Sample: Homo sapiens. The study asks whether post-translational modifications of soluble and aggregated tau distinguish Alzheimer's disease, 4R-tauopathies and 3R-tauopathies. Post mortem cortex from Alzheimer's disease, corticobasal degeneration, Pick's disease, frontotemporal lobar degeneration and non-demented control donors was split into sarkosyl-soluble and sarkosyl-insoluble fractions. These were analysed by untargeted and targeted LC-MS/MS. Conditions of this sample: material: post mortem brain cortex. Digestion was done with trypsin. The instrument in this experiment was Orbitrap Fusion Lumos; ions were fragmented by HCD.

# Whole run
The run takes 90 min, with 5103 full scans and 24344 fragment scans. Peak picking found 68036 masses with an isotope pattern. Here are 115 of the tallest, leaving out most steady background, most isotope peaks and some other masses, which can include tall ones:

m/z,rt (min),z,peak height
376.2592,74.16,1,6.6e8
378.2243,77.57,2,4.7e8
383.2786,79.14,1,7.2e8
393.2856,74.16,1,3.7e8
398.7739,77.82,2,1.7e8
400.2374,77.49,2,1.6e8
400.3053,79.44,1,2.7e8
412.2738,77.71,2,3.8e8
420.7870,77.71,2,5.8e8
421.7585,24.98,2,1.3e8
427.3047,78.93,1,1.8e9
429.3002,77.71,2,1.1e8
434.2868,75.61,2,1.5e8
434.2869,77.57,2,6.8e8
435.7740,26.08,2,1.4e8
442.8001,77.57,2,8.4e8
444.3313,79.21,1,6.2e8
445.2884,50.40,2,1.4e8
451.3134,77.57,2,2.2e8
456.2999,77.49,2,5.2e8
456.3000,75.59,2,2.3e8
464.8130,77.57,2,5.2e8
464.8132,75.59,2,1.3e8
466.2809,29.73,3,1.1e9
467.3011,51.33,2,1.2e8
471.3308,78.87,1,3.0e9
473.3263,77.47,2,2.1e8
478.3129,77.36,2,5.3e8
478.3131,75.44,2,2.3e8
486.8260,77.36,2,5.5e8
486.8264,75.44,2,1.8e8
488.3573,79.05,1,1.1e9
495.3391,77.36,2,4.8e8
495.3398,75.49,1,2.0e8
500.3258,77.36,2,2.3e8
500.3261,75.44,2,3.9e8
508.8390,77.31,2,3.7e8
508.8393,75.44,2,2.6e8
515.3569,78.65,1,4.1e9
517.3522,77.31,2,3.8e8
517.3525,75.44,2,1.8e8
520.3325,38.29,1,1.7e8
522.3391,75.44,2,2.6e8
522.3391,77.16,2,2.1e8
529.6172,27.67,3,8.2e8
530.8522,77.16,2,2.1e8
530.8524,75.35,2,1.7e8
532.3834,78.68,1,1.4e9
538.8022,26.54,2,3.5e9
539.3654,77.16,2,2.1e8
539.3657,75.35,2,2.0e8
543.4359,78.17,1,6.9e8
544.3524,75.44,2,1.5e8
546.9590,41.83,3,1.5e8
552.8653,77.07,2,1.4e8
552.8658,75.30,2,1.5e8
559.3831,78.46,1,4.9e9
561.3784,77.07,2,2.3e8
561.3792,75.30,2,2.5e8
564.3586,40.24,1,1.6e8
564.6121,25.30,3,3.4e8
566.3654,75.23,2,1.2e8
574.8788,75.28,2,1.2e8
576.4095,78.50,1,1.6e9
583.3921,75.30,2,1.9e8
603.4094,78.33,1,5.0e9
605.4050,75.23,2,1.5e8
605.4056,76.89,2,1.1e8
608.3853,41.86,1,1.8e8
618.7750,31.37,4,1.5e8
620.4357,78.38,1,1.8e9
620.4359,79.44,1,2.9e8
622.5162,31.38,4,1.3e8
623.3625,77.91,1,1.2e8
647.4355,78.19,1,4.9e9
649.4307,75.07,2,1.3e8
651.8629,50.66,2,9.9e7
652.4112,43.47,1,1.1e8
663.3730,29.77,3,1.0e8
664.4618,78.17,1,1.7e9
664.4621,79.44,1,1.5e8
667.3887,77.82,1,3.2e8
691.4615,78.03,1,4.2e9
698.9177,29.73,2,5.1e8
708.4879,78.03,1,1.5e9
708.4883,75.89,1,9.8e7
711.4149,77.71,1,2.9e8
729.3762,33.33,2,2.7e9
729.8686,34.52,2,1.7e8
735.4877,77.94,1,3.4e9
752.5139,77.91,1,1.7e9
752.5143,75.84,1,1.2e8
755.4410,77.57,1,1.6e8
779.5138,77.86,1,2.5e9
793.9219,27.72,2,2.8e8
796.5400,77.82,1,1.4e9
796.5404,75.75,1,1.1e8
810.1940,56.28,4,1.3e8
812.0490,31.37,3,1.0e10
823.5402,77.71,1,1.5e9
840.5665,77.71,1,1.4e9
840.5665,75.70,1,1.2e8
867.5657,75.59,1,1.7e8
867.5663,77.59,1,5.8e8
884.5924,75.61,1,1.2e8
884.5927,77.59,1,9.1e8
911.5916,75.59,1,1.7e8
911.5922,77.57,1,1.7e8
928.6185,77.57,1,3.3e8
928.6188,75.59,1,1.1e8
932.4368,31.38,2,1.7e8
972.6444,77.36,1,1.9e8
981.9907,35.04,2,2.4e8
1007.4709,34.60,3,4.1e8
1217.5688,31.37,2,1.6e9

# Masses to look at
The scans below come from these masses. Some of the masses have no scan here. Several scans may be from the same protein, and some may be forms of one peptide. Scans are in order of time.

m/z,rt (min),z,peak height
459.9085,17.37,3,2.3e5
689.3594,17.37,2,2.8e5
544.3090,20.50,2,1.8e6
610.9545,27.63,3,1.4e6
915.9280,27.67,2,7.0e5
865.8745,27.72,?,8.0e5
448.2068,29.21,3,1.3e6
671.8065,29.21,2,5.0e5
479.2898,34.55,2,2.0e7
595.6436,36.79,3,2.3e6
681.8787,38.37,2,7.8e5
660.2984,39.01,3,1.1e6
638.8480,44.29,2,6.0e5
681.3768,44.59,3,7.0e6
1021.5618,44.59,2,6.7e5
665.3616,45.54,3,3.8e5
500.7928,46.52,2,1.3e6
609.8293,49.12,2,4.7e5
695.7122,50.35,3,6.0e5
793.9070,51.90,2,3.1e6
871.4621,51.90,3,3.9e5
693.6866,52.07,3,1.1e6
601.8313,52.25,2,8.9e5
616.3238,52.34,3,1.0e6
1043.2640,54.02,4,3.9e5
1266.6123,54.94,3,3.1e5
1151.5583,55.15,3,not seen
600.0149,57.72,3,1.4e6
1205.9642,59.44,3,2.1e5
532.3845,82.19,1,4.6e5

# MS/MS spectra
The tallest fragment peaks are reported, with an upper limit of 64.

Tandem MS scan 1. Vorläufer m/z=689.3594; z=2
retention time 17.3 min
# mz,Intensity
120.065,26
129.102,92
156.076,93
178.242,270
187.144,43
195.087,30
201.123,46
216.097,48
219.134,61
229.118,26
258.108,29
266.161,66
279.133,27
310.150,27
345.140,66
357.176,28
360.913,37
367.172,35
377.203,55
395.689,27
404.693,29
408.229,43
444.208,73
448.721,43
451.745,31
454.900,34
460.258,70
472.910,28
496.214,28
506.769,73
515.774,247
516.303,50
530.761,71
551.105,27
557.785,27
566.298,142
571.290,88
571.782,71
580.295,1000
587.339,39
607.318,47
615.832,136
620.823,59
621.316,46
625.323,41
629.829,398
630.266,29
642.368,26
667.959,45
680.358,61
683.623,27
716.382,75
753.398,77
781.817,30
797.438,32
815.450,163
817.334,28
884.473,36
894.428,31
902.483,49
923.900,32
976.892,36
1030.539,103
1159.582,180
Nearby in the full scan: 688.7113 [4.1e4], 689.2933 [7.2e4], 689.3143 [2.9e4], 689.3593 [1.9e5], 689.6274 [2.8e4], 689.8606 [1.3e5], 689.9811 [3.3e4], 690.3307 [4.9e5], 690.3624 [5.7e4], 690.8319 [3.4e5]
Plausible peptides:
1. HKHIAEVSQEVT [0.99]
Assigned peaks: 120.065 [y1]; 219.134 [y2]; 620.823 [y11(2+)]; 266.161 [b2]; 516.303 [b4]; 587.339 [b5]; 716.382 [b6]; 815.450 [b7]; 408.229 [b7(2+)]; 902.483 [b8]; 451.745 [b8(2+)]; 1030.539 [b9]; 515.774 [b9(2+)]; 1159.582 [b10]; 580.295 [b10(2+)]; 629.829 [b11(2+)]; 201.123 [y2-18]; 797.438 [b7-18]; 884.473 [b8-18]; 506.769 [b9-18(2+)]; 571.290 [b10-18(2+)]; 571.782 [b10-17(2+)]; 621.316 [b11-17(2+)]; 680.358 [precursor-18(2+)]; 216.097 [int(SQ)]; 229.118 [int(EV)]; 258.108 [int(QE)]; 345.140 [int(SQE)]; 357.176 [int(QEV)]; 444.208 [int(EVSQ)]

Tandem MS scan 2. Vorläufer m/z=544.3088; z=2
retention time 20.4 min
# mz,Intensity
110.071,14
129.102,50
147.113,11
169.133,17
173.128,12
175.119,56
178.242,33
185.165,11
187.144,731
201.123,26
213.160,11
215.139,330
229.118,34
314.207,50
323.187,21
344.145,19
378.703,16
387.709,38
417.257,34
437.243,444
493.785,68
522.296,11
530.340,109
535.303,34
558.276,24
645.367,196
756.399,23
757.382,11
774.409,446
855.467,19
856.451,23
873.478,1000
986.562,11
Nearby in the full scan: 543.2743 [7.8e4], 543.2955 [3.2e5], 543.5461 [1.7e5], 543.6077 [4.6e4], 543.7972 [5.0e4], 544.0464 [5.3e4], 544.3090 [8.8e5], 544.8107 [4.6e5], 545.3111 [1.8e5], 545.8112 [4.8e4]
Plausible peptides:
1. TIVEDINKR [0.99]
Assigned peaks: 175.119 [y1]; 417.257 [y3]; 530.340 [y4]; 645.367 [y5]; 323.187 [y5(2+)]; 774.409 [y6]; 387.709 [y6(2+)]; 873.478 [y7]; 437.243 [y7(2+)]; 986.562 [y8]; 493.785 [y8(2+)]; 215.139 [b2]; 314.207 [b3]; 558.276 [b5]; 756.399 [y6-18]; 757.382 [y6-17]; 378.703 [y6-18(2+)]; 855.467 [y7-18]; 856.451 [y7-17]; 187.144 [a2]; 535.303 [precursor-18(2+)]; 185.165 [int(IV-28)]; 201.123 [int(VE-28)]; 213.160 [int(IV)]; 229.118 [int(VE)]; 344.145 [int(VED)]

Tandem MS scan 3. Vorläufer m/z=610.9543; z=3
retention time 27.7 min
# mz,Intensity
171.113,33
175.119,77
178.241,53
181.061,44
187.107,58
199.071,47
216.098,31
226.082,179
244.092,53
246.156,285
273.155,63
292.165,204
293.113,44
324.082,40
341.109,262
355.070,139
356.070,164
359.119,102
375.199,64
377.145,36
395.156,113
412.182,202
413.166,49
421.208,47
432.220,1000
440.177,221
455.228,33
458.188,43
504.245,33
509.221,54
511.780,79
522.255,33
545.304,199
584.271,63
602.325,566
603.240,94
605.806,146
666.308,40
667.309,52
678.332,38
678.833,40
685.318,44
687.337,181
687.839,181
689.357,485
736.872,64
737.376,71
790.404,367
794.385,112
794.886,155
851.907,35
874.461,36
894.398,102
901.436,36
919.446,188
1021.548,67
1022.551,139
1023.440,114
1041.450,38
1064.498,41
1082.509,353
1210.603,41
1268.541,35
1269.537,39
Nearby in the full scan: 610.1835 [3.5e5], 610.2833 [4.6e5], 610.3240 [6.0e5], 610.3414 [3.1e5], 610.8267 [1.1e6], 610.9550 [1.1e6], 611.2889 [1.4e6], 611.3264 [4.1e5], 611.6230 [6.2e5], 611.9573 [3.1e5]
Plausible peptides:
1. ENDVYKYETSGIGEAR [0.99]
Assigned peaks: 175.119 [y1]; 246.156 [y2]; 375.199 [y3]; 432.220 [y4]; 545.304 [y5]; 273.155 [y5(2+)]; 602.325 [y6]; 689.357 [y7]; 790.404 [y8]; 919.446 [y9]; 1082.509 [y10]; 1210.603 [y11]; 605.806 [y11(2+)]; 687.337 [y12(2+)]; 736.872 [y13(2+)]; 794.385 [y14(2+)]; 244.092 [b2]; 359.119 [b3]; 458.188 [b4]; 1041.450 [b8]; 901.436 [y9-18]; 1064.498 [y10-18]; 678.332 [y12-18(2+)]; 226.082 [b2-18]; 341.109 [b3-18]; 440.177 [b4-18]; 603.240 [b5-18]; 894.398 [b7-18]; 1023.440 [b8-18]; 1268.541 [b11-18]; 216.098 [a2]; 171.113 [int(GI)]; 292.165 [int(YK)]; 293.113 [int(YE)]; 421.208 [int(KYE)]; 455.228 [int(YKY)]; 522.255 [int(KYET)]; 584.271 [int(YKYE)]; 678.833 [y12-18(2+) isotope]; 687.839 [y12(2+) isotope]; 737.376 [y13(2+) isotope]; 794.886 [y14(2+) isotope]; 1269.537 [b11-18 isotope]

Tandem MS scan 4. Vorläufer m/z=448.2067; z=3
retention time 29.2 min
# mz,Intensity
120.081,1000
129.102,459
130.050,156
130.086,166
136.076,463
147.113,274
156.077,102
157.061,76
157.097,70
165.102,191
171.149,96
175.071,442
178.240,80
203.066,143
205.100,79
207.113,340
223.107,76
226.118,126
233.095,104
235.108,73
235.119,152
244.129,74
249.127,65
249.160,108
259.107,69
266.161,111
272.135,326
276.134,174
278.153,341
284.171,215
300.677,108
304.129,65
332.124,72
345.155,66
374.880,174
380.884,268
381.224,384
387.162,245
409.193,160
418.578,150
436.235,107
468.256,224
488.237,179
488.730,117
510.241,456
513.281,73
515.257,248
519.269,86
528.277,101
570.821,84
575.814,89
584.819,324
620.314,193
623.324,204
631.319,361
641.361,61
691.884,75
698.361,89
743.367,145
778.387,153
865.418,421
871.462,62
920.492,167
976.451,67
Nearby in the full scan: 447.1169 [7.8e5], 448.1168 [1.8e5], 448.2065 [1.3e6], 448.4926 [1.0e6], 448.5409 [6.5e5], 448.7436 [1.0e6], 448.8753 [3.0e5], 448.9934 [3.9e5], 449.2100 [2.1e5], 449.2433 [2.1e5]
Plausible peptides:
1. DSFQSFYSPHK [0.99]
Assigned peaks: 147.113 [y1]; 284.171 [y2]; 381.224 [y3]; 468.256 [y4]; 631.319 [y5]; 778.387 [y6]; 865.418 [y7]; 203.066 [b2]; 129.102 [y1-18]; 130.086 [y1-17]; 266.161 [y2-18]; 226.118 [y4-17(2+)]; 976.451 [y8-17]; 488.237 [y8-18(2+)]; 488.730 [y8-17(2+)]; 332.124 [b3-18]; 175.071 [a2]; 207.113 [int(SF-28)]; 235.108 [int(SF)]; 235.119 [int(PH)]; 276.134 [int(FQ)]; 120.081 [imm. F]; 136.076 [imm. Y]

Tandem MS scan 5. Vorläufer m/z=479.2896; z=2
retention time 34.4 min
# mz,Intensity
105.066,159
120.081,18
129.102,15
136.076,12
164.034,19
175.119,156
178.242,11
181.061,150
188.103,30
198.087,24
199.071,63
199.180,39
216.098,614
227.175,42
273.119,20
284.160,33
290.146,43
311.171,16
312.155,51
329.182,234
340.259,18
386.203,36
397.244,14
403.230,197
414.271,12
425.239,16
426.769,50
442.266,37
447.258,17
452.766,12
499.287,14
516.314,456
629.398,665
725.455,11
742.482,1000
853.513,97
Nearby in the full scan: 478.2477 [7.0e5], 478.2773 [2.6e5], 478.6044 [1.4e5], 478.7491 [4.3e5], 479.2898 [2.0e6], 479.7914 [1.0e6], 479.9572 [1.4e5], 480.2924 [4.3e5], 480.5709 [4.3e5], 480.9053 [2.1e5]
Plausible peptides:
1. SQLLILDR [0.99]
Assigned peaks: 175.119 [y1]; 290.146 [y2]; 403.230 [y3]; 516.314 [y4]; 629.398 [y5]; 742.482 [y6]; 216.098 [b2]; 329.182 [b3]; 442.266 [b4]; 273.119 [y2-17]; 386.203 [y3-17]; 499.287 [y4-17]; 725.455 [y6-17]; 853.513 [y7-17]; 426.769 [y7-18(2+)]; 198.087 [b2-18]; 199.071 [b2-17]; 311.171 [b3-18]; 312.155 [b3-17]; 425.239 [b4-17]; 188.103 [a2]; 414.271 [a4]; 199.180 [int(LL-28)]; 227.175 [int(LL)]; 340.259 [int(LLI)]

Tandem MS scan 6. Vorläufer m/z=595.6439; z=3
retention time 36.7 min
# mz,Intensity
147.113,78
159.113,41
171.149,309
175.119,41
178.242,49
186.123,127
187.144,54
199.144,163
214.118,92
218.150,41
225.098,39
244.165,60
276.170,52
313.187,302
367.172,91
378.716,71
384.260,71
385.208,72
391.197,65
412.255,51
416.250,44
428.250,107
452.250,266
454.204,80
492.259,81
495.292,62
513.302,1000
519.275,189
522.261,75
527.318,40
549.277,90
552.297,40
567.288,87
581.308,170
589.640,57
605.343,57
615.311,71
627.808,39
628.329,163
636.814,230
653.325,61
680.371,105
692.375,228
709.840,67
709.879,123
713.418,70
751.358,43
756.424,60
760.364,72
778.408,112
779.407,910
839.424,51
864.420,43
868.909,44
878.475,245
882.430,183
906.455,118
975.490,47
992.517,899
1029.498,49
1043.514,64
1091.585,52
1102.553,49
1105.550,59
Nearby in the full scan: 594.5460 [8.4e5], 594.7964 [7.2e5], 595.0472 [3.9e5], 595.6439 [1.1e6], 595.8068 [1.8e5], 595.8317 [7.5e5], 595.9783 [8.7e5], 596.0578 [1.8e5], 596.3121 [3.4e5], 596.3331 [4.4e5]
Plausible peptides:
1. (carb)-SVHSLISDFKDPPTAK [0.75]
2. none of these [0.25]
Assigned peaks: 147.113 [y1]; 218.150 [y2]; 416.250 [y4]; 513.302 [y5]; 628.329 [y6]; 756.424 [y7]; 378.716 [y7(2+)]; 452.250 [y8(2+)]; 1105.550 [y10]; 709.879 [y13(2+)]; 778.408 [y14(2+)]; 519.275 [y14(3+)]; 552.297 [y15(3+)]; 367.172 [b3]; 454.204 [b4]; 567.288 [b5]; 680.371 [b6]; 882.430 [b8]; 1029.498 [b9]; 636.814 [b11(2+)]; 495.292 [y5-18]; 549.277 [b5-18]; 864.420 [b8-18]; 627.808 [b11-18(2+)]; 589.640 [precursor-18(3+)]; 391.197 [int(DFK)]

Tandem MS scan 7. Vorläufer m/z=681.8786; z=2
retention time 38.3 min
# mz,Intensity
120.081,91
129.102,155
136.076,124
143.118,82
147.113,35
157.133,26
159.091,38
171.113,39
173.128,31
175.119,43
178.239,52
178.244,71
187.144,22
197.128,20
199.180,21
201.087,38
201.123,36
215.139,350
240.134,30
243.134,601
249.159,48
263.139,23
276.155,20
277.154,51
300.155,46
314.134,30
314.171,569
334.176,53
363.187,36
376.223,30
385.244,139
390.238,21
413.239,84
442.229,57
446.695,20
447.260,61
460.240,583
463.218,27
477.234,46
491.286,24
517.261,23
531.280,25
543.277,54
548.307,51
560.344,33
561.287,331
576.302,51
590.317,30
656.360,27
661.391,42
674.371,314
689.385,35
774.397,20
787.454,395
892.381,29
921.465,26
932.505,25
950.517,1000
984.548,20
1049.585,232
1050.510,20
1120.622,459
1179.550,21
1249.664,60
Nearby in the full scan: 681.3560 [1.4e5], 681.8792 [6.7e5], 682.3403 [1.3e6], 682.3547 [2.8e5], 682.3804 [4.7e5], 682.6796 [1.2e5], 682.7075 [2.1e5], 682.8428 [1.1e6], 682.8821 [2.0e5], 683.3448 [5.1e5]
Plausible peptides:
1. LEAVYLITPSEK [0.99]
Assigned peaks: 147.113 [y1]; 276.155 [y2]; 363.187 [y3]; 460.240 [y4]; 561.287 [y5]; 674.371 [y6]; 787.454 [y7]; 950.517 [y8]; 1049.585 [y9]; 1120.622 [y10]; 1249.664 [y11]; 243.134 [b2]; 314.171 [b3]; 413.239 [b4]; 576.302 [b5]; 689.385 [b6]; 129.102 [y1-18]; 442.229 [y4-18]; 543.277 [y5-18]; 656.360 [y6-18]; 932.505 [y8-18]; 215.139 [a2]; 385.244 [a4]; 548.307 [a5]; 661.391 [a6]; 143.118 [int(AV-28)]; 171.113 [int(AV)]; 201.087 [int(EA)]; 249.159 [int(YL-28)]; 263.139 [int(VY)]; 277.154 [int(YL)]; 300.155 [int(EAV)]; 314.134 [int(PSE)]; 334.176 [int(AVY)]; 376.223 [int(VYL)]; 390.238 [int(YLI)]; 447.260 [int(AVYL)]; 463.218 [int(EAVY)]; 491.286 [int(YLIT)]; 136.076 [imm. Y]

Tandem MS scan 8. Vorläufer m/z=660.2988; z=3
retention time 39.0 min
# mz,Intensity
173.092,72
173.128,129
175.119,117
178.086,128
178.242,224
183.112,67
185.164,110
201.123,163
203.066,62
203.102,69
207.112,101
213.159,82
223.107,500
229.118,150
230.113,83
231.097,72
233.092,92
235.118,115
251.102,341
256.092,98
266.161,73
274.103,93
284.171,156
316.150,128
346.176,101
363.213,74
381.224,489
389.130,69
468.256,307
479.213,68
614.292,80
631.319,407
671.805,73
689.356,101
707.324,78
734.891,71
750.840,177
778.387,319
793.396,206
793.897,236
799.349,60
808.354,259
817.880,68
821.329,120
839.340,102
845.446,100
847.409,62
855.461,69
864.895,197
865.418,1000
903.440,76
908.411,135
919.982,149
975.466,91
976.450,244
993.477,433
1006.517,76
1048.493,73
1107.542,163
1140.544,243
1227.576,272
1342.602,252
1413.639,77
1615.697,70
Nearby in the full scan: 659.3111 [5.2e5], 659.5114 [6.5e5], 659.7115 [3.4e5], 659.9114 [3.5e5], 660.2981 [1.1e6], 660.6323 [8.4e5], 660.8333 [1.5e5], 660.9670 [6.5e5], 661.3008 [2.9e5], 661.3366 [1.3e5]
Relative to scan 4, the neutral mass is about 636.28 Da heavier. The peaks in common include that scan's y2, y3, y4, y5, y6 and y7. Shifted by that mass: scan 4's b2 to 839.340 (b8 here).
Plausible peptides:
1. YSLDSADSFQSFYSPHK [0.99]
Assigned peaks: 284.171 [y2]; 381.224 [y3]; 468.256 [y4]; 631.319 [y5]; 778.387 [y6]; 865.418 [y7]; 993.477 [y8]; 1140.544 [y9]; 1227.576 [y10]; 614.292 [y10(2+)]; 1342.602 [y11]; 671.805 [y11(2+)]; 1413.639 [y12]; 707.324 [y12(2+)]; 750.840 [y13(2+)]; 1615.697 [y14]; 808.354 [y14(2+)]; 864.895 [y15(2+)]; 908.411 [y16(2+)]; 251.102 [b2]; 479.213 [b4]; 839.340 [b8]; 266.161 [y2-18]; 363.213 [y3-18]; 847.409 [y7-18]; 975.466 [y8-18]; 976.450 [y8-17]; 799.349 [y14-18(2+)]; 233.092 [b2-18]; 346.176 [b3-18]; 821.329 [b8-18]; 223.107 [a2]; 173.128 [int(SL-28)]; 183.112 [int(SL-18)]; 201.123 [int(SL)]; 203.066 [int(DS)]; 229.118 [int(LD)]; 235.118 [int(PH)]; 256.092 [int(DSA-18)]; 274.103 [int(DSA)]; 316.150 [int(SLD)]; 389.130 [int(DSAD)]

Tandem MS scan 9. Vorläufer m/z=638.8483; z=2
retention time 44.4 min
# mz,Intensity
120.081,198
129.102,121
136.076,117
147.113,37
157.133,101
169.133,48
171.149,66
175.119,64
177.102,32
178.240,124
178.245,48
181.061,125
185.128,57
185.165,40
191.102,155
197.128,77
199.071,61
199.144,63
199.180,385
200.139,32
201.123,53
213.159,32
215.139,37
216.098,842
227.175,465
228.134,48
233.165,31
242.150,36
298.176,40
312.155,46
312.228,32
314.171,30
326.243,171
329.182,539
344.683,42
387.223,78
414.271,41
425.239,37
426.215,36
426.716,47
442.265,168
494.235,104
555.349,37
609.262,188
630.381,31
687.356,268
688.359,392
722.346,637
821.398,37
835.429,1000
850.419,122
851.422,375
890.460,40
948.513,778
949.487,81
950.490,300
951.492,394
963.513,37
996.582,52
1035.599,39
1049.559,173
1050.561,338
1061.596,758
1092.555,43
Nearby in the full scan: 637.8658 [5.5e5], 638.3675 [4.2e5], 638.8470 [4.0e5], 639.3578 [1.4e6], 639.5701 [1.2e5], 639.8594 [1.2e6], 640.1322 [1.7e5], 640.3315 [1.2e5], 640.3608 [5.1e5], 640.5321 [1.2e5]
Against scan 5, the neutral mass is about 319.12 Da heavier. Recurring here: scan 5's b2, b3 and b4. Moved by the same mass: that scan's y1 to 494.235 (y4 here), y2 to 609.262 (y5 here), y3 to 722.346 (y6 here), y4 to 835.429 (y7 here), y5 to 948.513 (y8 here).
Plausible peptides:
1. SQLLILDRGFD [0.95]
Assigned peaks: 494.235 [y4]; 609.262 [y5]; 722.346 [y6]; 835.429 [y7]; 948.513 [y8]; 1061.596 [y9]; 216.098 [b2]; 329.182 [b3]; 442.265 [b4]; 555.349 [b5]; 996.582 [b9]; 199.071 [b2-17]; 312.155 [b3-17]; 425.239 [b4-17]; 414.271 [a4]; 199.180 [int(LL-28)]; 227.175 [int(LL)]; 242.150 [int(QL)]; 120.081 [imm. F]

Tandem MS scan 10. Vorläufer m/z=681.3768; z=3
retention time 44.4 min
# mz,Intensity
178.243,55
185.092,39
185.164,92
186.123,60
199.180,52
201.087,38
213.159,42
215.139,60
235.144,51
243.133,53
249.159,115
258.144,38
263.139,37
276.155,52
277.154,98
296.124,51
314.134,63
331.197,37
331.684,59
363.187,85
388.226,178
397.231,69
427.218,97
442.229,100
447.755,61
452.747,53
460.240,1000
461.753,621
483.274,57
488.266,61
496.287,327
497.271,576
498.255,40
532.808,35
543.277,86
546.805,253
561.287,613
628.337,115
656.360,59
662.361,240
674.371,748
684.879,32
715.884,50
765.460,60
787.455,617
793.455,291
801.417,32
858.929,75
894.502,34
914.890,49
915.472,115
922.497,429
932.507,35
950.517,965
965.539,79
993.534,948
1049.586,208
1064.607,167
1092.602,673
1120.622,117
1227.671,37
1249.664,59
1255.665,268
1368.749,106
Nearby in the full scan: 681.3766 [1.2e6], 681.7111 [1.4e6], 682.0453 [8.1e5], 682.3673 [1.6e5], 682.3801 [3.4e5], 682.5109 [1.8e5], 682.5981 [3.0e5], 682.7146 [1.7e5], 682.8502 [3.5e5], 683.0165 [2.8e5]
Relative to scan 7, this peptide measures about 679.37 Da heavier. Recurring here: scan 7's y4, y5, y6, y7, y8, y9, y10 and y11. Moved by the same mass: that scan's b2 to 922.497 (b8 here), b3 to 993.534 (b9 here), b4 to 1092.602 (b10 here), b5 to 1255.665 (b11 here), b6 to 1368.749 (b12 here).
Plausible peptides:
1. REPLPSLEAVYLITPSEK [0.99]
Assigned peaks: 276.155 [y2]; 363.187 [y3]; 460.240 [y4]; 561.287 [y5]; 674.371 [y6]; 787.455 [y7]; 950.517 [y8]; 1049.586 [y9]; 1120.622 [y10]; 1249.664 [y11]; 496.287 [b4]; 793.455 [b7]; 397.231 [b7(2+)]; 922.497 [b8]; 461.753 [b8(2+)]; 993.534 [b9]; 497.271 [b9(2+)]; 1092.602 [b10]; 546.805 [b10(2+)]; 1255.665 [b11]; 628.337 [b11(2+)]; 1368.749 [b12]; 684.879 [b12(2+)]; 258.144 [y2-18]; 442.229 [y4-18]; 543.277 [y5-18]; 656.360 [y6-18]; 932.507 [y8-18]; 662.361 [b6-18]; 331.684 [b6-18(2+)]; 388.226 [b7-18(2+)]; 452.747 [b8-18(2+)]; 488.266 [b9-18(2+)]; 765.460 [a7]; 894.502 [a8]; 965.539 [a9]; 1064.607 [a10]; 1227.671 [a11]; 185.092 [int(PS)]; 201.087 [int(EA)]; 215.139 [int(IT)]; 235.144 [int(VY-28)]; 243.133 [int(LE)]; 249.159 [int(YL-28)]; 263.139 [int(VY)]; 277.154 [int(YL)]; 296.124 [int(PSE-18)]; 314.134 [int(PSE)]; 427.218 [int(PSLE)]; 498.255 [int(PSLEA)]

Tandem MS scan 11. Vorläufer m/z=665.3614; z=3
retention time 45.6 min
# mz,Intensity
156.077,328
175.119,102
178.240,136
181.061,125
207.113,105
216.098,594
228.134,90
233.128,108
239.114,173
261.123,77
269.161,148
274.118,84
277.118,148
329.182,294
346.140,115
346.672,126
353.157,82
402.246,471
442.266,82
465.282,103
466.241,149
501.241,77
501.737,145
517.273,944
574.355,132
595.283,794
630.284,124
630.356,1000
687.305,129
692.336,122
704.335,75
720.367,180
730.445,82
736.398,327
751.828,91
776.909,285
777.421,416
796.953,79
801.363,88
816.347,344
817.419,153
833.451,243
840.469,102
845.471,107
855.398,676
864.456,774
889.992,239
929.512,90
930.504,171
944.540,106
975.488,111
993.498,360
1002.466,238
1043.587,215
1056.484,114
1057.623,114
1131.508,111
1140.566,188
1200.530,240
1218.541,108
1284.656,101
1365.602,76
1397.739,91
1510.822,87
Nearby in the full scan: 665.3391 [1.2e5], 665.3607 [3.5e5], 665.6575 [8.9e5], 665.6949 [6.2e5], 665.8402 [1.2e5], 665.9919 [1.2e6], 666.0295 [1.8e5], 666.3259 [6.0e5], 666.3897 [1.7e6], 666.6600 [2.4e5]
Against scan 9, the neutral mass is about 717.38 Da heavier. Recurring here: scan 9's b2, b3 and b4.
Plausible peptides:
1. SQLLILDRGFDPSSPVLH [0.90]
Assigned peaks: 156.077 [y1]; 269.161 [y2]; 465.282 [y4]; 736.398 [y7]; 720.367 [y13(2+)]; 776.909 [y14(2+)]; 833.451 [y15(2+)]; 889.992 [y16(2+)]; 216.098 [b2]; 329.182 [b3]; 442.266 [b4]

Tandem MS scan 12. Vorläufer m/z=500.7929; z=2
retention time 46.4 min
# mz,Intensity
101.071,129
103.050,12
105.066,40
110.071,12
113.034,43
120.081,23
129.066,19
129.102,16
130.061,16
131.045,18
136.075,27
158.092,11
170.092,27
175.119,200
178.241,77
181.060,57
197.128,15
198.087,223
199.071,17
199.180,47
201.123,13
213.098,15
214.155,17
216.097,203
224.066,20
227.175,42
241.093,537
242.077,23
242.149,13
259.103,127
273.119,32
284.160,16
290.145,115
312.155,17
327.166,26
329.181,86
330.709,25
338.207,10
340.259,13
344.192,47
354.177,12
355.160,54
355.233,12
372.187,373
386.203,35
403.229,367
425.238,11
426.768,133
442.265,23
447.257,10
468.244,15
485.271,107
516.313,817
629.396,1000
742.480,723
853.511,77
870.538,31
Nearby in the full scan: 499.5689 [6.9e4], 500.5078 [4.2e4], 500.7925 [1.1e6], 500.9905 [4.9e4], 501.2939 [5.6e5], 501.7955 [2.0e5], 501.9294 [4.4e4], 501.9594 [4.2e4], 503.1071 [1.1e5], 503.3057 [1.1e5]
Compared with scan 5, this peptide measures about 43.01 Da heavier. Recurring here: scan 5's y1, y2, y3, y4, y5 and y6. Shifted by that mass: that scan's b2 to 259.103, b3 to 372.187, b4 to 485.271.
Plausible peptides:
1. (carb)-SQLLILDR [0.85]
2. none of these [0.15]
Assigned peaks: 175.119 [y1]; 290.145 [y2]; 403.229 [y3]; 516.313 [y4]; 629.396 [y5]; 742.480 [y6]; 870.538 [y7]; 131.045 [b1]; 259.103 [b2]; 372.187 [b3]; 485.271 [b4]; 158.092 [y1-17]; 273.119 [y2-17]; 386.203 [y3-17]; 853.511 [y7-17]; 426.768 [y7-18(2+)]; 241.093 [b2-18]; 242.077 [b2-17]; 354.177 [b3-18]; 355.160 [b3-17]; 468.244 [b4-17]; 103.050 [a1]; 344.192 [a3]; 199.180 [int(LL-28)]; 214.155 [int(QL-28)]; 227.175 [int(LL)]; 242.149 [int(QL)]; 340.259 [int(LLI)]; 355.233 [int(QLL)]; 101.071 [imm. Q]

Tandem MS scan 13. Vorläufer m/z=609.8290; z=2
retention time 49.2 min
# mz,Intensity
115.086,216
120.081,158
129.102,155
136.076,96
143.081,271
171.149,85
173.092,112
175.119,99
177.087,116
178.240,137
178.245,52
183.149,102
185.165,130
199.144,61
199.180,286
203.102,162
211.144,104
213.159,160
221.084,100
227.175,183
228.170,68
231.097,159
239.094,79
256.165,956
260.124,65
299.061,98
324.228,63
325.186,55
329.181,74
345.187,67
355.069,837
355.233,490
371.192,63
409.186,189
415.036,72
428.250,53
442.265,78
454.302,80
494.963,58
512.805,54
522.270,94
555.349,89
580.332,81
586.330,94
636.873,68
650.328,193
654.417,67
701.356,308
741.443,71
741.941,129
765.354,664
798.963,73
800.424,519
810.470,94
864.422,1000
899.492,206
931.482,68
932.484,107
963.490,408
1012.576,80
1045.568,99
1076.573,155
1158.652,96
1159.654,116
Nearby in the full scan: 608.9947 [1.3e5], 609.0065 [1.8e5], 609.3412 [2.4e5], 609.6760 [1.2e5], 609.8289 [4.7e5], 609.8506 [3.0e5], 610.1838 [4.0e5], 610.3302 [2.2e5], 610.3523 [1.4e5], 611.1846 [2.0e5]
Plausible peptides:
1. (carb)-VLVVDQLSM(ox)R [0.85]
2. none of these [0.15]
Assigned peaks: 175.119 [y1]; 409.186 [y3]; 522.270 [y4]; 650.328 [y5]; 765.354 [y6]; 864.422 [y7]; 963.490 [y8]; 1076.573 [y9]; 143.081 [b1]; 256.165 [b2]; 355.233 [b3]; 454.302 [b4]; 810.470 [b7]; 345.187 [y3-64]; 586.330 [y5-64]; 701.356 [y6-64]; 800.424 [y7-64]; 899.492 [y8-64]; 1012.576 [y9-64]; 115.086 [a1]; 228.170 [a2]; 171.149 [int(VV-28)]; 185.165 [int(LV-28)]; 199.144 [int(VV)]; 213.159 [int(LV)]; 329.181 [int(QLS)]

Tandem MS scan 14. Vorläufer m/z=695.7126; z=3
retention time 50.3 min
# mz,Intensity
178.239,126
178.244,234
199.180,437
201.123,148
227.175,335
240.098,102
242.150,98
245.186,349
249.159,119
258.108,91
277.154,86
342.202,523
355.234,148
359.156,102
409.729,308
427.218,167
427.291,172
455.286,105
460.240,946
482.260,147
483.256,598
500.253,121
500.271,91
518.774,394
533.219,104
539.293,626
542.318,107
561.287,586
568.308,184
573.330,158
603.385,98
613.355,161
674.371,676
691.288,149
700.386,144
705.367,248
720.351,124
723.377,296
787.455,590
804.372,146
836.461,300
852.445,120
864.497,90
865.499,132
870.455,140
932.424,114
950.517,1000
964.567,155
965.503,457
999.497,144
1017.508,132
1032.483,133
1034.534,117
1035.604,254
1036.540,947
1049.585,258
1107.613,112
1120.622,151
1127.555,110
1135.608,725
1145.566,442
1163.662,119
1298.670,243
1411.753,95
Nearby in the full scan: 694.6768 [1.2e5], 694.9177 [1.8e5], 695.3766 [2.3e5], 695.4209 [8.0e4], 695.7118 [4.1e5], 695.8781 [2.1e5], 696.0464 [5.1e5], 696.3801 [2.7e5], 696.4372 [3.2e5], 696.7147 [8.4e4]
Plausible peptides:
1. (carb)-REPLPSLEAVYLITPSEK [0.40]
2. none of these [0.60]
Assigned peaks: 460.240 [y4]; 561.287 [y5]; 674.371 [y6]; 787.455 [y7]; 950.517 [y8]; 1049.585 [y9]; 1120.622 [y10]; 539.293 [b4]; 723.377 [b6]; 836.461 [b7]; 965.503 [b8]; 483.256 [b8(2+)]; 1036.540 [b9]; 518.774 [b9(2+)]; 1135.608 [b10]; 568.308 [b10(2+)]; 1298.670 [b11]; 1411.753 [b12]; 705.367 [b6-18]; 409.729 [b7-18(2+)]; 1107.613 [a10]; 199.180 [int(LI-28)]; 201.123 [int(SL)]; 227.175 [int(LI)]; 249.159 [int(YL-28)]; 277.154 [int(YL)]; 427.218 [int(PSLE)]

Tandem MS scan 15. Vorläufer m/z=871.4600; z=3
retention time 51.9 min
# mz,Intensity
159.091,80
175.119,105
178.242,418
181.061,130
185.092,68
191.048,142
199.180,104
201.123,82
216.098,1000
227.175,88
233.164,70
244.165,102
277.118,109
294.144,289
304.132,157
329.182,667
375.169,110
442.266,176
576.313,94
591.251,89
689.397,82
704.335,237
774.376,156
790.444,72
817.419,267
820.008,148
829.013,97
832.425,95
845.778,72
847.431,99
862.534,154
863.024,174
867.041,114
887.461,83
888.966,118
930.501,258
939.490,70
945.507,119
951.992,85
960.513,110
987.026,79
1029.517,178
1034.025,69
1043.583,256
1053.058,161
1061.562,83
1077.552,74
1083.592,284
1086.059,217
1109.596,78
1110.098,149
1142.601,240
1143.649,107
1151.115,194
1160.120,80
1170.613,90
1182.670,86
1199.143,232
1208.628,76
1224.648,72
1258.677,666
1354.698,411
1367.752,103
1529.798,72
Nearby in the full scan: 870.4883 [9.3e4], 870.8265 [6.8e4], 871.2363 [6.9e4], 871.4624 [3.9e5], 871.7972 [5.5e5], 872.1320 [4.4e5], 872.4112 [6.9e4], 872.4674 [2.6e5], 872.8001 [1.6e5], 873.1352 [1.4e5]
Relative to scan 11, this peptide measures about 618.30 Da heavier. The peaks in common include scan 11's b2, b3 and b4. Moved by the same mass, divided by the ion's charge: that scan's y1 to 774.376 (y6 here), y2 to 887.461 (y7 here), y4 to 1083.592 (y9 here), y7 to 1354.698 (y12 here), y13(2+) to 1029.517 (y18(2+) here).
Plausible peptides:
1. SQLLILDRGFDPSSPVLHELTFQ [0.99]
Assigned peaks: 294.144 [y2]; 774.376 [y6]; 887.461 [y7]; 1083.592 [y9]; 1170.613 [y10]; 1354.698 [y12]; 1029.517 [y18(2+)]; 1086.059 [y19(2+)]; 1142.601 [y20(2+)]; 1199.143 [y21(2+)]; 216.098 [b2]; 329.182 [b3]; 442.266 [b4]; 1143.649 [b10]; 1258.677 [b11]; 1529.798 [b14]; 1053.058 [b19(2+)]; 1109.596 [b20(2+)]; 1160.120 [b21(2+)]; 277.118 [y2-17]; 1077.552 [y19-17(2+)]; 1151.115 [b21-18(2+)]; 1224.648 [b22-18(2+)]; 185.092 [int(PS)]; 199.180 [int(LL-28)]; 227.175 [int(LL)]; 576.313 [int(PVLHE)]; 689.397 [int(PVLHEL)]; 1110.098 [b20(2+) isotope]

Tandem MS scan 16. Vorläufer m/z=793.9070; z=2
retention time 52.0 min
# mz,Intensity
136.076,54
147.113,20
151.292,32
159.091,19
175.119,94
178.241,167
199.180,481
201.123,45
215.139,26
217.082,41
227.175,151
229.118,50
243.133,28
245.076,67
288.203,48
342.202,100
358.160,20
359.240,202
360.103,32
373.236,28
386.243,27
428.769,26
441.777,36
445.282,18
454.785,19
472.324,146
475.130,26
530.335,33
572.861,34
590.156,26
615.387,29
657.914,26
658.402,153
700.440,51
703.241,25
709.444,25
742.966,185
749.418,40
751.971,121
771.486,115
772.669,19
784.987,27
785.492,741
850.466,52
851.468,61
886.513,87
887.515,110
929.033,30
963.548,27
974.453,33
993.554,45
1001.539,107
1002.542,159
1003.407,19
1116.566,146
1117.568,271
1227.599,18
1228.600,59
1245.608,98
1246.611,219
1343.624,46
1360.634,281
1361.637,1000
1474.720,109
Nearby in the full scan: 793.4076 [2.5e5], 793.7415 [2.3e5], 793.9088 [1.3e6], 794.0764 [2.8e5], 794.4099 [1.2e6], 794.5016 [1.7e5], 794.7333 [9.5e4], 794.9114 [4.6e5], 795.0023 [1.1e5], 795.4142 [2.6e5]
Plausible peptides:
1. LLDEDDDLWIALR [0.99]
Assigned peaks: 175.119 [y1]; 288.203 [y2]; 359.240 [y3]; 472.324 [y4]; 658.402 [y5]; 771.486 [y6]; 386.243 [y6(2+)]; 886.513 [y7]; 1001.539 [y8]; 1116.566 [y9]; 1245.608 [y10]; 1360.634 [y11]; 227.175 [b2]; 342.202 [b3]; 1227.599 [y10-18]; 199.180 [a2]; 358.160 [int(LDE)]; 360.103 [int(DED)]; 475.130 [int(DEDD)]; 159.091 [imm. W]

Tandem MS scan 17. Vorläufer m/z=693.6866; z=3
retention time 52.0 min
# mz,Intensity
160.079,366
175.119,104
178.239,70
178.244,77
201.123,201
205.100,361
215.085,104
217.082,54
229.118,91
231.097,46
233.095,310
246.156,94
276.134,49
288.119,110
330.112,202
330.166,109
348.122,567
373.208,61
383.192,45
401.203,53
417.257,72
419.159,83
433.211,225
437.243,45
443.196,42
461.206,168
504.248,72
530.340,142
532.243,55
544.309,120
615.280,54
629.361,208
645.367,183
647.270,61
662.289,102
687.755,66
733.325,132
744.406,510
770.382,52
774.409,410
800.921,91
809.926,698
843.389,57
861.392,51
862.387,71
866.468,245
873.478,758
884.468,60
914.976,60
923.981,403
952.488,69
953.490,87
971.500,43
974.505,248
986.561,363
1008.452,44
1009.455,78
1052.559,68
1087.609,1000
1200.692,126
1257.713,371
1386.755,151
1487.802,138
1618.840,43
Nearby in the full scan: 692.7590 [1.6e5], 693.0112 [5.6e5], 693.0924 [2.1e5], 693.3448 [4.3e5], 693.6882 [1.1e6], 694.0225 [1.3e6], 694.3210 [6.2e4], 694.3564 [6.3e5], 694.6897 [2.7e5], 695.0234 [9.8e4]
Against scan 2, the neutral mass is about 991.43 Da heavier. Shared peaks include that scan's y1, y3, y4, y5, y6, y7, y7(2+) and y8.
Plausible peptides:
1. MTDIMTEGITIVEDINKR [0.99]
Assigned peaks: 175.119 [y1]; 417.257 [y3]; 530.340 [y4]; 645.367 [y5]; 774.409 [y6]; 873.478 [y7]; 437.243 [y7(2+)]; 986.561 [y8]; 1087.609 [y9]; 544.309 [y9(2+)]; 1200.692 [y10]; 1257.713 [y11]; 629.361 [y11(2+)]; 1386.755 [y12]; 1487.802 [y13]; 744.406 [y13(2+)]; 1618.840 [y14]; 809.926 [y14(2+)]; 866.468 [y15(2+)]; 923.981 [y16(2+)]; 974.505 [y17(2+)]; 233.095 [b2]; 348.122 [b3]; 461.206 [b4]; 800.921 [y14-18(2+)]; 914.976 [y16-18(2+)]; 215.085 [b2-18]; 330.112 [b3-18]; 443.196 [b4-18]; 205.100 [a2]; 433.211 [a4]; 201.123 [int(DI-28)]; 217.082 [int(TD)]; 229.118 [int(DI)]; 231.097 [int(TE)]; 288.119 [int(TEG)]; 330.166 [int(TDI)]; 401.203 [int(TEGI)]; 419.159 [int(MTEG)]
Looks chimeric with: FSDHVALLSVFQAWDDAR/3 at m/z 693.01, with 246.156 [y2]; 662.289 [y5]; 733.325 [y6]; 770.382 [b7]; 1008.452 [y8]

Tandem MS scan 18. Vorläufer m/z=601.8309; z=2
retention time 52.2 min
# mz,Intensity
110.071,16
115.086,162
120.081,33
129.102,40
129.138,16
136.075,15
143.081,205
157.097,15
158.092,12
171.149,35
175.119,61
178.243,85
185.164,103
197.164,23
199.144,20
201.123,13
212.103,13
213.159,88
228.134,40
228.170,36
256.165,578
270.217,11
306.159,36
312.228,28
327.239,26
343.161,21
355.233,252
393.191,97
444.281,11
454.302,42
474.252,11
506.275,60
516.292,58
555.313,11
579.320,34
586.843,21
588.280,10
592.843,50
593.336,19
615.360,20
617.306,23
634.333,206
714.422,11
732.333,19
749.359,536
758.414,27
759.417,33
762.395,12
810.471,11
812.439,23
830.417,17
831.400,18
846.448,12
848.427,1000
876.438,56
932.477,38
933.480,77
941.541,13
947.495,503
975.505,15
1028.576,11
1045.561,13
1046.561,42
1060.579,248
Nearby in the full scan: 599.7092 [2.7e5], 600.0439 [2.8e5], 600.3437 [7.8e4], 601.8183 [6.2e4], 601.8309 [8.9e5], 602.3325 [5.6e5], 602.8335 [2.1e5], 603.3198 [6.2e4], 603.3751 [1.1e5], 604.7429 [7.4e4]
Against scan 13, the neutral mass is about 16.00 Da lighter. The peaks in common include that scan's b1, b2, b3, b4, b7 and y1. Shifted by that mass: scan 13's y3 to 393.191, y4 to 506.275, y5 to 634.333, y6 to 749.359, y7 to 848.427.
Plausible peptides:
1. (carb)-VLVVDQLSMR [0.85]
2. none of these [0.15]
Assigned peaks: 175.119 [y1]; 306.159 [y2]; 393.191 [y3]; 506.275 [y4]; 634.333 [y5]; 749.359 [y6]; 848.427 [y7]; 947.495 [y8]; 474.252 [y8(2+)]; 1060.579 [y9]; 143.081 [b1]; 256.165 [b2]; 355.233 [b3]; 454.302 [b4]; 810.471 [b7]; 158.092 [y1-17]; 617.306 [y5-17]; 732.333 [y6-17]; 830.417 [y7-18]; 831.400 [y7-17]; 115.086 [a1]; 228.170 [a2]; 327.239 [a3]; 171.149 [int(VV-28)]; 185.164 [int(LV-28)]; 199.144 [int(VV)]; 201.123 [int(LS)]; 213.159 [int(LV)]; 312.228 [int(LVV)]; 343.161 [int(VDQ)]

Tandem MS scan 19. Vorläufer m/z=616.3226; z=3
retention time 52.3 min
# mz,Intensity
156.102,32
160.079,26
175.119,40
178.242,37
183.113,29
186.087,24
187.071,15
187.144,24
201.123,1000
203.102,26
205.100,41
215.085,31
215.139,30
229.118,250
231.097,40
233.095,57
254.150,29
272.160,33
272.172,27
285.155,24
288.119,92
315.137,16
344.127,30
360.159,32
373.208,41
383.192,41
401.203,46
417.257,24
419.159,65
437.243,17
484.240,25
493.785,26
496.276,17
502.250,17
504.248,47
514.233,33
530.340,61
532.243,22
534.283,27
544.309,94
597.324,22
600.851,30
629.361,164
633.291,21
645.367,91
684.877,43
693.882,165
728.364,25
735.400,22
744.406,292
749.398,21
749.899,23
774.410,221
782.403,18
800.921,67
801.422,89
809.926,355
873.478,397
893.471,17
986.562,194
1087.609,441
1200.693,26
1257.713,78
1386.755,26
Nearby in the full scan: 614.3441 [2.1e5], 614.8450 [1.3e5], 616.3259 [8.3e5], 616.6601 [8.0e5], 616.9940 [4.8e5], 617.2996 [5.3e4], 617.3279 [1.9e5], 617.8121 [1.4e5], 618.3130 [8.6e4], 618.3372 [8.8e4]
Against scan 17, the neutral mass is about 232.09 Da lighter. Recurring here: scan 17's y9, y9(2+), y10, y11, y11(2+), y12, y13(2+) and y14(2+). Shifted by that mass: that scan's b4 to 229.118 (b2 here).
Plausible peptides:
1. DIMTEGITIVEDINKR [0.99]
Assigned peaks: 175.119 [y1]; 417.257 [y3]; 530.340 [y4]; 645.367 [y5]; 774.410 [y6]; 873.478 [y7]; 437.243 [y7(2+)]; 986.562 [y8]; 493.785 [y8(2+)]; 1087.609 [y9]; 544.309 [y9(2+)]; 1200.693 [y10]; 600.851 [y10(2+)]; 1257.713 [y11]; 629.361 [y11(2+)]; 1386.755 [y12]; 693.882 [y12(2+)]; 744.406 [y13(2+)]; 809.926 [y14(2+)]; 229.118 [b2]; 360.159 [b3]; 684.877 [y12-18(2+)]; 735.400 [y13-18(2+)]; 800.921 [y14-18(2+)]; 201.123 [a2]; 187.071 [int(EG)]; 187.144 [int(IT-28)]; 203.102 [int(TE-28)]; 205.100 [int(MT-28)]; 215.085 [int(MT-18)]; 215.139 [int(IT)]; 231.097 [int(TE)]; 233.095 [int(MT)]; 254.150 [int(GIT-18)]; 272.160 [int(GIT)]; 288.119 [int(TEG)]; 401.203 [int(TEGI)]; 419.159 [int(MTEG)]; 801.422 [y14-18(2+) isotope]

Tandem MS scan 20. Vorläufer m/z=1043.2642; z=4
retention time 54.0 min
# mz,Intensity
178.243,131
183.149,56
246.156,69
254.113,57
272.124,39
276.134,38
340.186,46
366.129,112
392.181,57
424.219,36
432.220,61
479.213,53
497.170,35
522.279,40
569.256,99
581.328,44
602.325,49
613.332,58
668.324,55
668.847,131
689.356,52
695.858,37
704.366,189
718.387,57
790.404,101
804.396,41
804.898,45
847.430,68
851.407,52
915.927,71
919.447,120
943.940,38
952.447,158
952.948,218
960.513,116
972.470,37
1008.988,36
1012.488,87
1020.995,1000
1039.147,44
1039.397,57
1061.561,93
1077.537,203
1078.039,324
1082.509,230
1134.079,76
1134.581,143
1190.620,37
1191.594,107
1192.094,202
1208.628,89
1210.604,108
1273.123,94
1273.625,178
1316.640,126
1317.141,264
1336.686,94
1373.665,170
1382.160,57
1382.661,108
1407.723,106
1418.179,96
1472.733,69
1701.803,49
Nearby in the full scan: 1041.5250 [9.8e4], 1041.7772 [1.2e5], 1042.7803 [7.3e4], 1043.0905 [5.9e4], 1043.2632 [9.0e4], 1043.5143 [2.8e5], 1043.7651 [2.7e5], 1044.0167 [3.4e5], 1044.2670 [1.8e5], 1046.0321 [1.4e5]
Relative to scan 3, this peptide measures about 2339.19 Da heavier. The peaks in common include that scan's y2, y4, y6, y7, y8, y9, y10 and y11.
Plausible peptides:
1. PSSPVLHELTFQAMSYDLLPIENDVYKYETSGIGEAR [0.99]
Assigned peaks: 246.156 [y2]; 432.220 [y4]; 602.325 [y6]; 689.356 [y7]; 790.404 [y8]; 919.447 [y9]; 1082.509 [y10]; 1210.604 [y11]; 1373.665 [y12]; 1472.733 [y13]; 1701.803 [y15]; 851.407 [y15(2+)]; 915.927 [y16(2+)]; 972.470 [y17(2+)]; 1020.995 [y18(2+)]; 1077.537 [y19(2+)]; 1134.079 [y20(2+)]; 1191.594 [y21(2+)]; 1273.123 [y22(2+)]; 1316.640 [y23(2+)]; 1382.160 [y24(2+)]; 272.124 [b3]; 581.328 [b6]; 718.387 [b7]; 847.430 [b8]; 424.219 [b8(2+)]; 960.513 [b9]; 1061.561 [b10]; 1208.628 [b11]; 1336.686 [b12]; 668.847 [b12(2+)]; 1407.723 [b13]; 704.366 [b13(2+)]; 952.447 [b17(2+)]; 1008.988 [b18(2+)]; 1012.488 [y18-17(2+)]; 254.113 [b3-18]; 522.279 [b10-18(2+)]; 1190.620 [b11-18]; 695.858 [b13-17(2+)]; 804.396 [b15-18(2+)]; 943.940 [b17-17(2+)]; 276.134 [int(FQ)]; 340.186 [int(PIE)]; 366.129 [int(SYD)]; 392.181 [int(YDL)]; 479.213 [int(SYDL)]; 497.170 [int(MSYD)]; 569.256 [int(PIEND)]; 668.324 [int(PIENDV)]; 804.898 [b15-18(2+) isotope]; 952.948 [b17(2+) isotope]; 1078.039 [y19(2+) isotope]; 1134.581 [y20(2+) isotope]; 1192.094 [y21(2+) isotope]; 1273.625 [y22(2+) isotope]; 1317.141 [y23(2+) isotope]; 1382.661 [y24(2+) isotope]

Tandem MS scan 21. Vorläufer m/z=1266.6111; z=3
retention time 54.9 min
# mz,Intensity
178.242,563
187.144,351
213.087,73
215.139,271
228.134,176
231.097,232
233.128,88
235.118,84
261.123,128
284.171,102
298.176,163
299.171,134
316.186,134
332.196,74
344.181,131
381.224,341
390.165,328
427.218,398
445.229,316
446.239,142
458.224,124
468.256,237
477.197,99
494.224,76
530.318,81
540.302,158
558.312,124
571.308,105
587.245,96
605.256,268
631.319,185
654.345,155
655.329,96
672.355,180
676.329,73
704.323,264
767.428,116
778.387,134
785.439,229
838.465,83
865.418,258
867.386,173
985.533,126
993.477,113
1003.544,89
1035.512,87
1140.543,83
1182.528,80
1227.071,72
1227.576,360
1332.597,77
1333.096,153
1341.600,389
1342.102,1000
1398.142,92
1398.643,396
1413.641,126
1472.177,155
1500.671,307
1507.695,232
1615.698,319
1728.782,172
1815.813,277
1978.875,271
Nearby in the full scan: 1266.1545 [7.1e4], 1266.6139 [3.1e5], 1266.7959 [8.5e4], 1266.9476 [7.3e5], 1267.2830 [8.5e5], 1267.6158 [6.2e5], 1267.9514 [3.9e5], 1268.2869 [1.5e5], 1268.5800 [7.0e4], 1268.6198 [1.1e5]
Relative to scan 8, the neutral mass is about 1818.94 Da heavier. Shared peaks include that scan's y5, y6, y7, y8, y9, y10, y12 and y14.
Plausible peptides:
1. TLTEINIAFLPYESQVYSLDSADSFQSFYSPHK [0.99]
Assigned peaks: 284.171 [y2]; 381.224 [y3]; 468.256 [y4]; 631.319 [y5]; 778.387 [y6]; 865.418 [y7]; 993.477 [y8]; 1140.543 [y9]; 1227.576 [y10]; 1413.641 [y12]; 1500.671 [y13]; 1615.698 [y14]; 1728.782 [y15]; 1815.813 [y16]; 1978.875 [y17]; 1341.600 [y23(2+)]; 1398.142 [y24(2+)]; 215.139 [b2]; 316.186 [b3]; 445.229 [b4]; 558.312 [b5]; 672.355 [b6]; 785.439 [b7]; 1003.544 [b9]; 1332.597 [y23-18(2+)]; 1333.096 [y23-17(2+)]; 298.176 [b3-18]; 427.218 [b4-18]; 540.302 [b5-18]; 654.345 [b6-18]; 655.329 [b6-17]; 767.428 [b7-18]; 838.465 [b8-18]; 985.533 [b9-18]; 187.144 [a2]; 530.318 [a5]; 213.087 [int(TE-18)]; 228.134 [int(IN)]; 231.097 [int(TE)]; 233.128 [int(PY-28)]; 235.118 [int(PH)]; 261.123 [int(PY)]; 299.171 [int(NIA)]; 332.196 [int(IAF)]; 344.181 [int(LTE)]; 390.165 [int(PYE)]; 446.239 [int(NIAF)]; 458.224 [int(TEIN)]; 477.197 [int(PYES)]; 605.256 [int(PYESQ)]; 704.323 [int(PYESQV)]; 1342.102 [y23(2+) isotope]

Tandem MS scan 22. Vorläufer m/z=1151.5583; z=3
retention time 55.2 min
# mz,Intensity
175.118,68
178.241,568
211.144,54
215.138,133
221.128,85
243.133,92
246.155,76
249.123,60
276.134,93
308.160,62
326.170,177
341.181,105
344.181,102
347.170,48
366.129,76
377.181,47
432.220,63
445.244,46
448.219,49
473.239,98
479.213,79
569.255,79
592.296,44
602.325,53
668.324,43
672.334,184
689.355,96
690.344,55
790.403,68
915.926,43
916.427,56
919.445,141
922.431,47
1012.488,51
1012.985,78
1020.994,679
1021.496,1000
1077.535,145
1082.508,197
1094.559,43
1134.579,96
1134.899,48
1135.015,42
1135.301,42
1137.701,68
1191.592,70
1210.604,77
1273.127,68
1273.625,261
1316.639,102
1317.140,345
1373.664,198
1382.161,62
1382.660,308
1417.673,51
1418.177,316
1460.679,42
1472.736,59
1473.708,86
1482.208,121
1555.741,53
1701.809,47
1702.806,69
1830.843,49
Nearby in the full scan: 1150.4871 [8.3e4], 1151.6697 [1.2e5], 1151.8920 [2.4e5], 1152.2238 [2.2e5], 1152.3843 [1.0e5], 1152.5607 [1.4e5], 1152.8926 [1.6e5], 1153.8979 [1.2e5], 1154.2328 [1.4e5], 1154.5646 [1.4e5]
Against scan 20, this peptide measures about 717.37 Da lighter. Recurring here: scan 20's y15, y16(2+), y18(2+), y19(2+), y21(2+), y22(2+), y23(2+) and y24(2+). Shifted by that mass: scan 20's b9 to 243.133 (b2 here), b10 to 344.181 (b3 here), b13 to 690.344 (b6 here).
Plausible peptides:
1. ELTFQAMSYDLLPIENDVYKYETSGIGEAR [0.99]
Assigned peaks: 175.118 [y1]; 246.155 [y2]; 432.220 [y4]; 602.325 [y6]; 689.355 [y7]; 790.403 [y8]; 919.445 [y9]; 1082.508 [y10]; 1210.604 [y11]; 1373.664 [y12]; 1472.736 [y13]; 1701.809 [y15]; 1830.843 [y16]; 915.926 [y16(2+)]; 1020.994 [y18(2+)]; 1077.535 [y19(2+)]; 1191.592 [y21(2+)]; 1273.127 [y22(2+)]; 1316.639 [y23(2+)]; 1382.161 [y24(2+)]; 1417.673 [y25(2+)]; 243.133 [b2]; 344.181 [b3]; 690.344 [b6]; 1382.660 [b23(2+)]; 1012.488 [y18-17(2+)]; 326.170 [b3-18]; 473.239 [b4-18]; 672.334 [b6-18]; 215.138 [a2]; 211.144 [int(LP)]; 221.128 [int(TF-28)]; 249.123 [int(TF)]; 276.134 [int(FQ)]; 347.170 [int(FQA)]; 366.129 [int(SYD)]; 377.181 [int(TFQ)]; 448.219 [int(TFQA)]; 479.213 [int(SYDL)]; 569.255 [int(PIEND)]; 668.324 [int(PIENDV)]; 916.427 [y16(2+) isotope]; 1012.985 [y18-17(2+) isotope]; 1021.496 [y18(2+) isotope]; 1702.806 [y15 isotope]

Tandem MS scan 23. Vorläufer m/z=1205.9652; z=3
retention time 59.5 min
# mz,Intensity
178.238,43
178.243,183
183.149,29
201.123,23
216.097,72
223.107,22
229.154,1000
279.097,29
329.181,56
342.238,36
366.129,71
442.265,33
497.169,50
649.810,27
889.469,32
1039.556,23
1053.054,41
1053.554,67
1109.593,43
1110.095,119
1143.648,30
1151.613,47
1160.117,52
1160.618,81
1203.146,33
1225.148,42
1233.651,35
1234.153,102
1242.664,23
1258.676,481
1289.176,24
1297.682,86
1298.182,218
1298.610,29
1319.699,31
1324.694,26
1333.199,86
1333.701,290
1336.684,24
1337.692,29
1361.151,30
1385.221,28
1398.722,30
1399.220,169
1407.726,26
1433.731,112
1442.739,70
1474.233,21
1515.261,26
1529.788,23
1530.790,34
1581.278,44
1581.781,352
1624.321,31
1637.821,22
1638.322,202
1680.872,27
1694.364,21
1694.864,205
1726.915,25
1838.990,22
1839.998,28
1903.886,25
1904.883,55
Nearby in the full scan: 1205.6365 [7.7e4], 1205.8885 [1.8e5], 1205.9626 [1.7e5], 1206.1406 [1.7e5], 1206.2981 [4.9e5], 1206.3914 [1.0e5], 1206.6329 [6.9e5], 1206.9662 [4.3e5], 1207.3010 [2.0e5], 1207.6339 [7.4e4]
Compared with scan 15, this peptide measures about 1003.52 Da heavier. Shared peaks include scan 15's b3, b4, b10, b11, b14, b19(2+), b20(2+) and b21(2+).
Plausible peptides:
1. SQLLILDRGFDPSSPVLHELTFQAMSYDLLPI [0.99]
Assigned peaks: 229.154 [y2]; 342.238 [y3]; 216.097 [b2]; 329.181 [b3]; 442.265 [b4]; 1143.648 [b10]; 1258.676 [b11]; 1529.788 [b14]; 1838.990 [b17]; 1053.054 [b19(2+)]; 1109.593 [b20(2+)]; 1160.117 [b21(2+)]; 1233.651 [b22(2+)]; 1297.682 [b23(2+)]; 1333.199 [b24(2+)]; 1581.278 [b28(2+)]; 1637.821 [b29(2+)]; 1694.364 [b30(2+)]; 1151.613 [b21-17(2+)]; 1225.148 [b22-17(2+)]; 1289.176 [b23-17(2+)]; 1324.694 [b24-17(2+)]; 1433.731 [b26-17(2+)]; 1515.261 [b27-17(2+)]; 279.097 [int(YD)]; 366.129 [int(SYD)]; 497.169 [int(MSYD)]; 1053.554 [b19(2+) isotope]; 1160.618 [b21(2+) isotope]; 1298.182 [b23(2+) isotope]; 1530.790 [b14 isotope]; 1839.998 [b17 isotope]

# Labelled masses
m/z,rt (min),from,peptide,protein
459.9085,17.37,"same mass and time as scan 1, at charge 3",HKHIAEVSQEVT,STXBP1
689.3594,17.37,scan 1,HKHIAEVSQEVT,STXBP1
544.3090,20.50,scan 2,TIVEDINKR,STXBP1 (or a close relative)
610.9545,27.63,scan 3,ENDVYKYETSGIGEAR,STXBP1
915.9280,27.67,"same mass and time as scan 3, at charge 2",ENDVYKYETSGIGEAR,STXBP1
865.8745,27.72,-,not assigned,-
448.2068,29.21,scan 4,DSFQSFYSPHK,STXBP1
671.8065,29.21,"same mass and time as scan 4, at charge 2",DSFQSFYSPHK,STXBP1
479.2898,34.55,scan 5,SQLLILDR,STXBP1 (or a close relative)
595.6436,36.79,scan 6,(carb)-SVHSLISDFKDPPTAK (uncertain),"STXBP1, if the peptide is right"
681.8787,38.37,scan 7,LEAVYLITPSEK,STXBP1
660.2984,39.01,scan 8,YSLDSADSFQSFYSPHK,STXBP1
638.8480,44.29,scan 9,SQLLILDRGFD,STXBP1 (or a close relative)
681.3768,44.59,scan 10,REPLPSLEAVYLITPSEK,STXBP1
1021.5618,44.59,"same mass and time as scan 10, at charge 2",REPLPSLEAVYLITPSEK,STXBP1
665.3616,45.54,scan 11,SQLLILDRGFDPSSPVLH,STXBP1
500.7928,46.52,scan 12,(carb)-SQLLILDR,STXBP1 (or a close relative)
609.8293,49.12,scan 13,(carb)-VLVVDQLSM(ox)R,STXBP1
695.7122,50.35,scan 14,(carb)-REPLPSLEAVYLITPSEK (only a guess),"STXBP1, if the peptide is right"
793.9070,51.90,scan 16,LLDEDDDLWIALR,STXBP1
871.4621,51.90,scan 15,SQLLILDRGFDPSSPVLHELTFQ,STXBP1
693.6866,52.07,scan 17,MTDIMTEGITIVEDINKR,STXBP1
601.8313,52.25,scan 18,(carb)-VLVVDQLSMR,STXBP1
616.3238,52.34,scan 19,DIMTEGITIVEDINKR,STXBP1
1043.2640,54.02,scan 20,PSSPVLHELTFQAMSYDLLPIENDVYKYETSGIGEAR,STXBP1
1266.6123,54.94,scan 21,TLTEINIAFLPYESQVYSLDSADSFQSFYSPHK,STXBP1
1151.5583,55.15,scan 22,ELTFQAMSYDLLPIENDVYKYETSGIGEAR,STXBP1
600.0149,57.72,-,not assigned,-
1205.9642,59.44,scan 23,SQLLILDRGFDPSSPVLHELTFQAMSYDLLPI,STXBP1
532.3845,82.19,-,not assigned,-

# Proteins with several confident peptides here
- Scans 1, 2, 3, 4, 5, 7, 8, 9, 10, 11, 12, 13, 15, 16, 17, 18, 19, 20, 21, 22 and 23: 19 peptides of Syntaxin-binding protein 1 (STXBP1, P61764). These scans cover residues 30-39, 47-82, 129-161, 228-275 and 280-304 of its 594 residues. 3 of the peptides could also come from a close relative. Scans 6 and 14 may belong here too.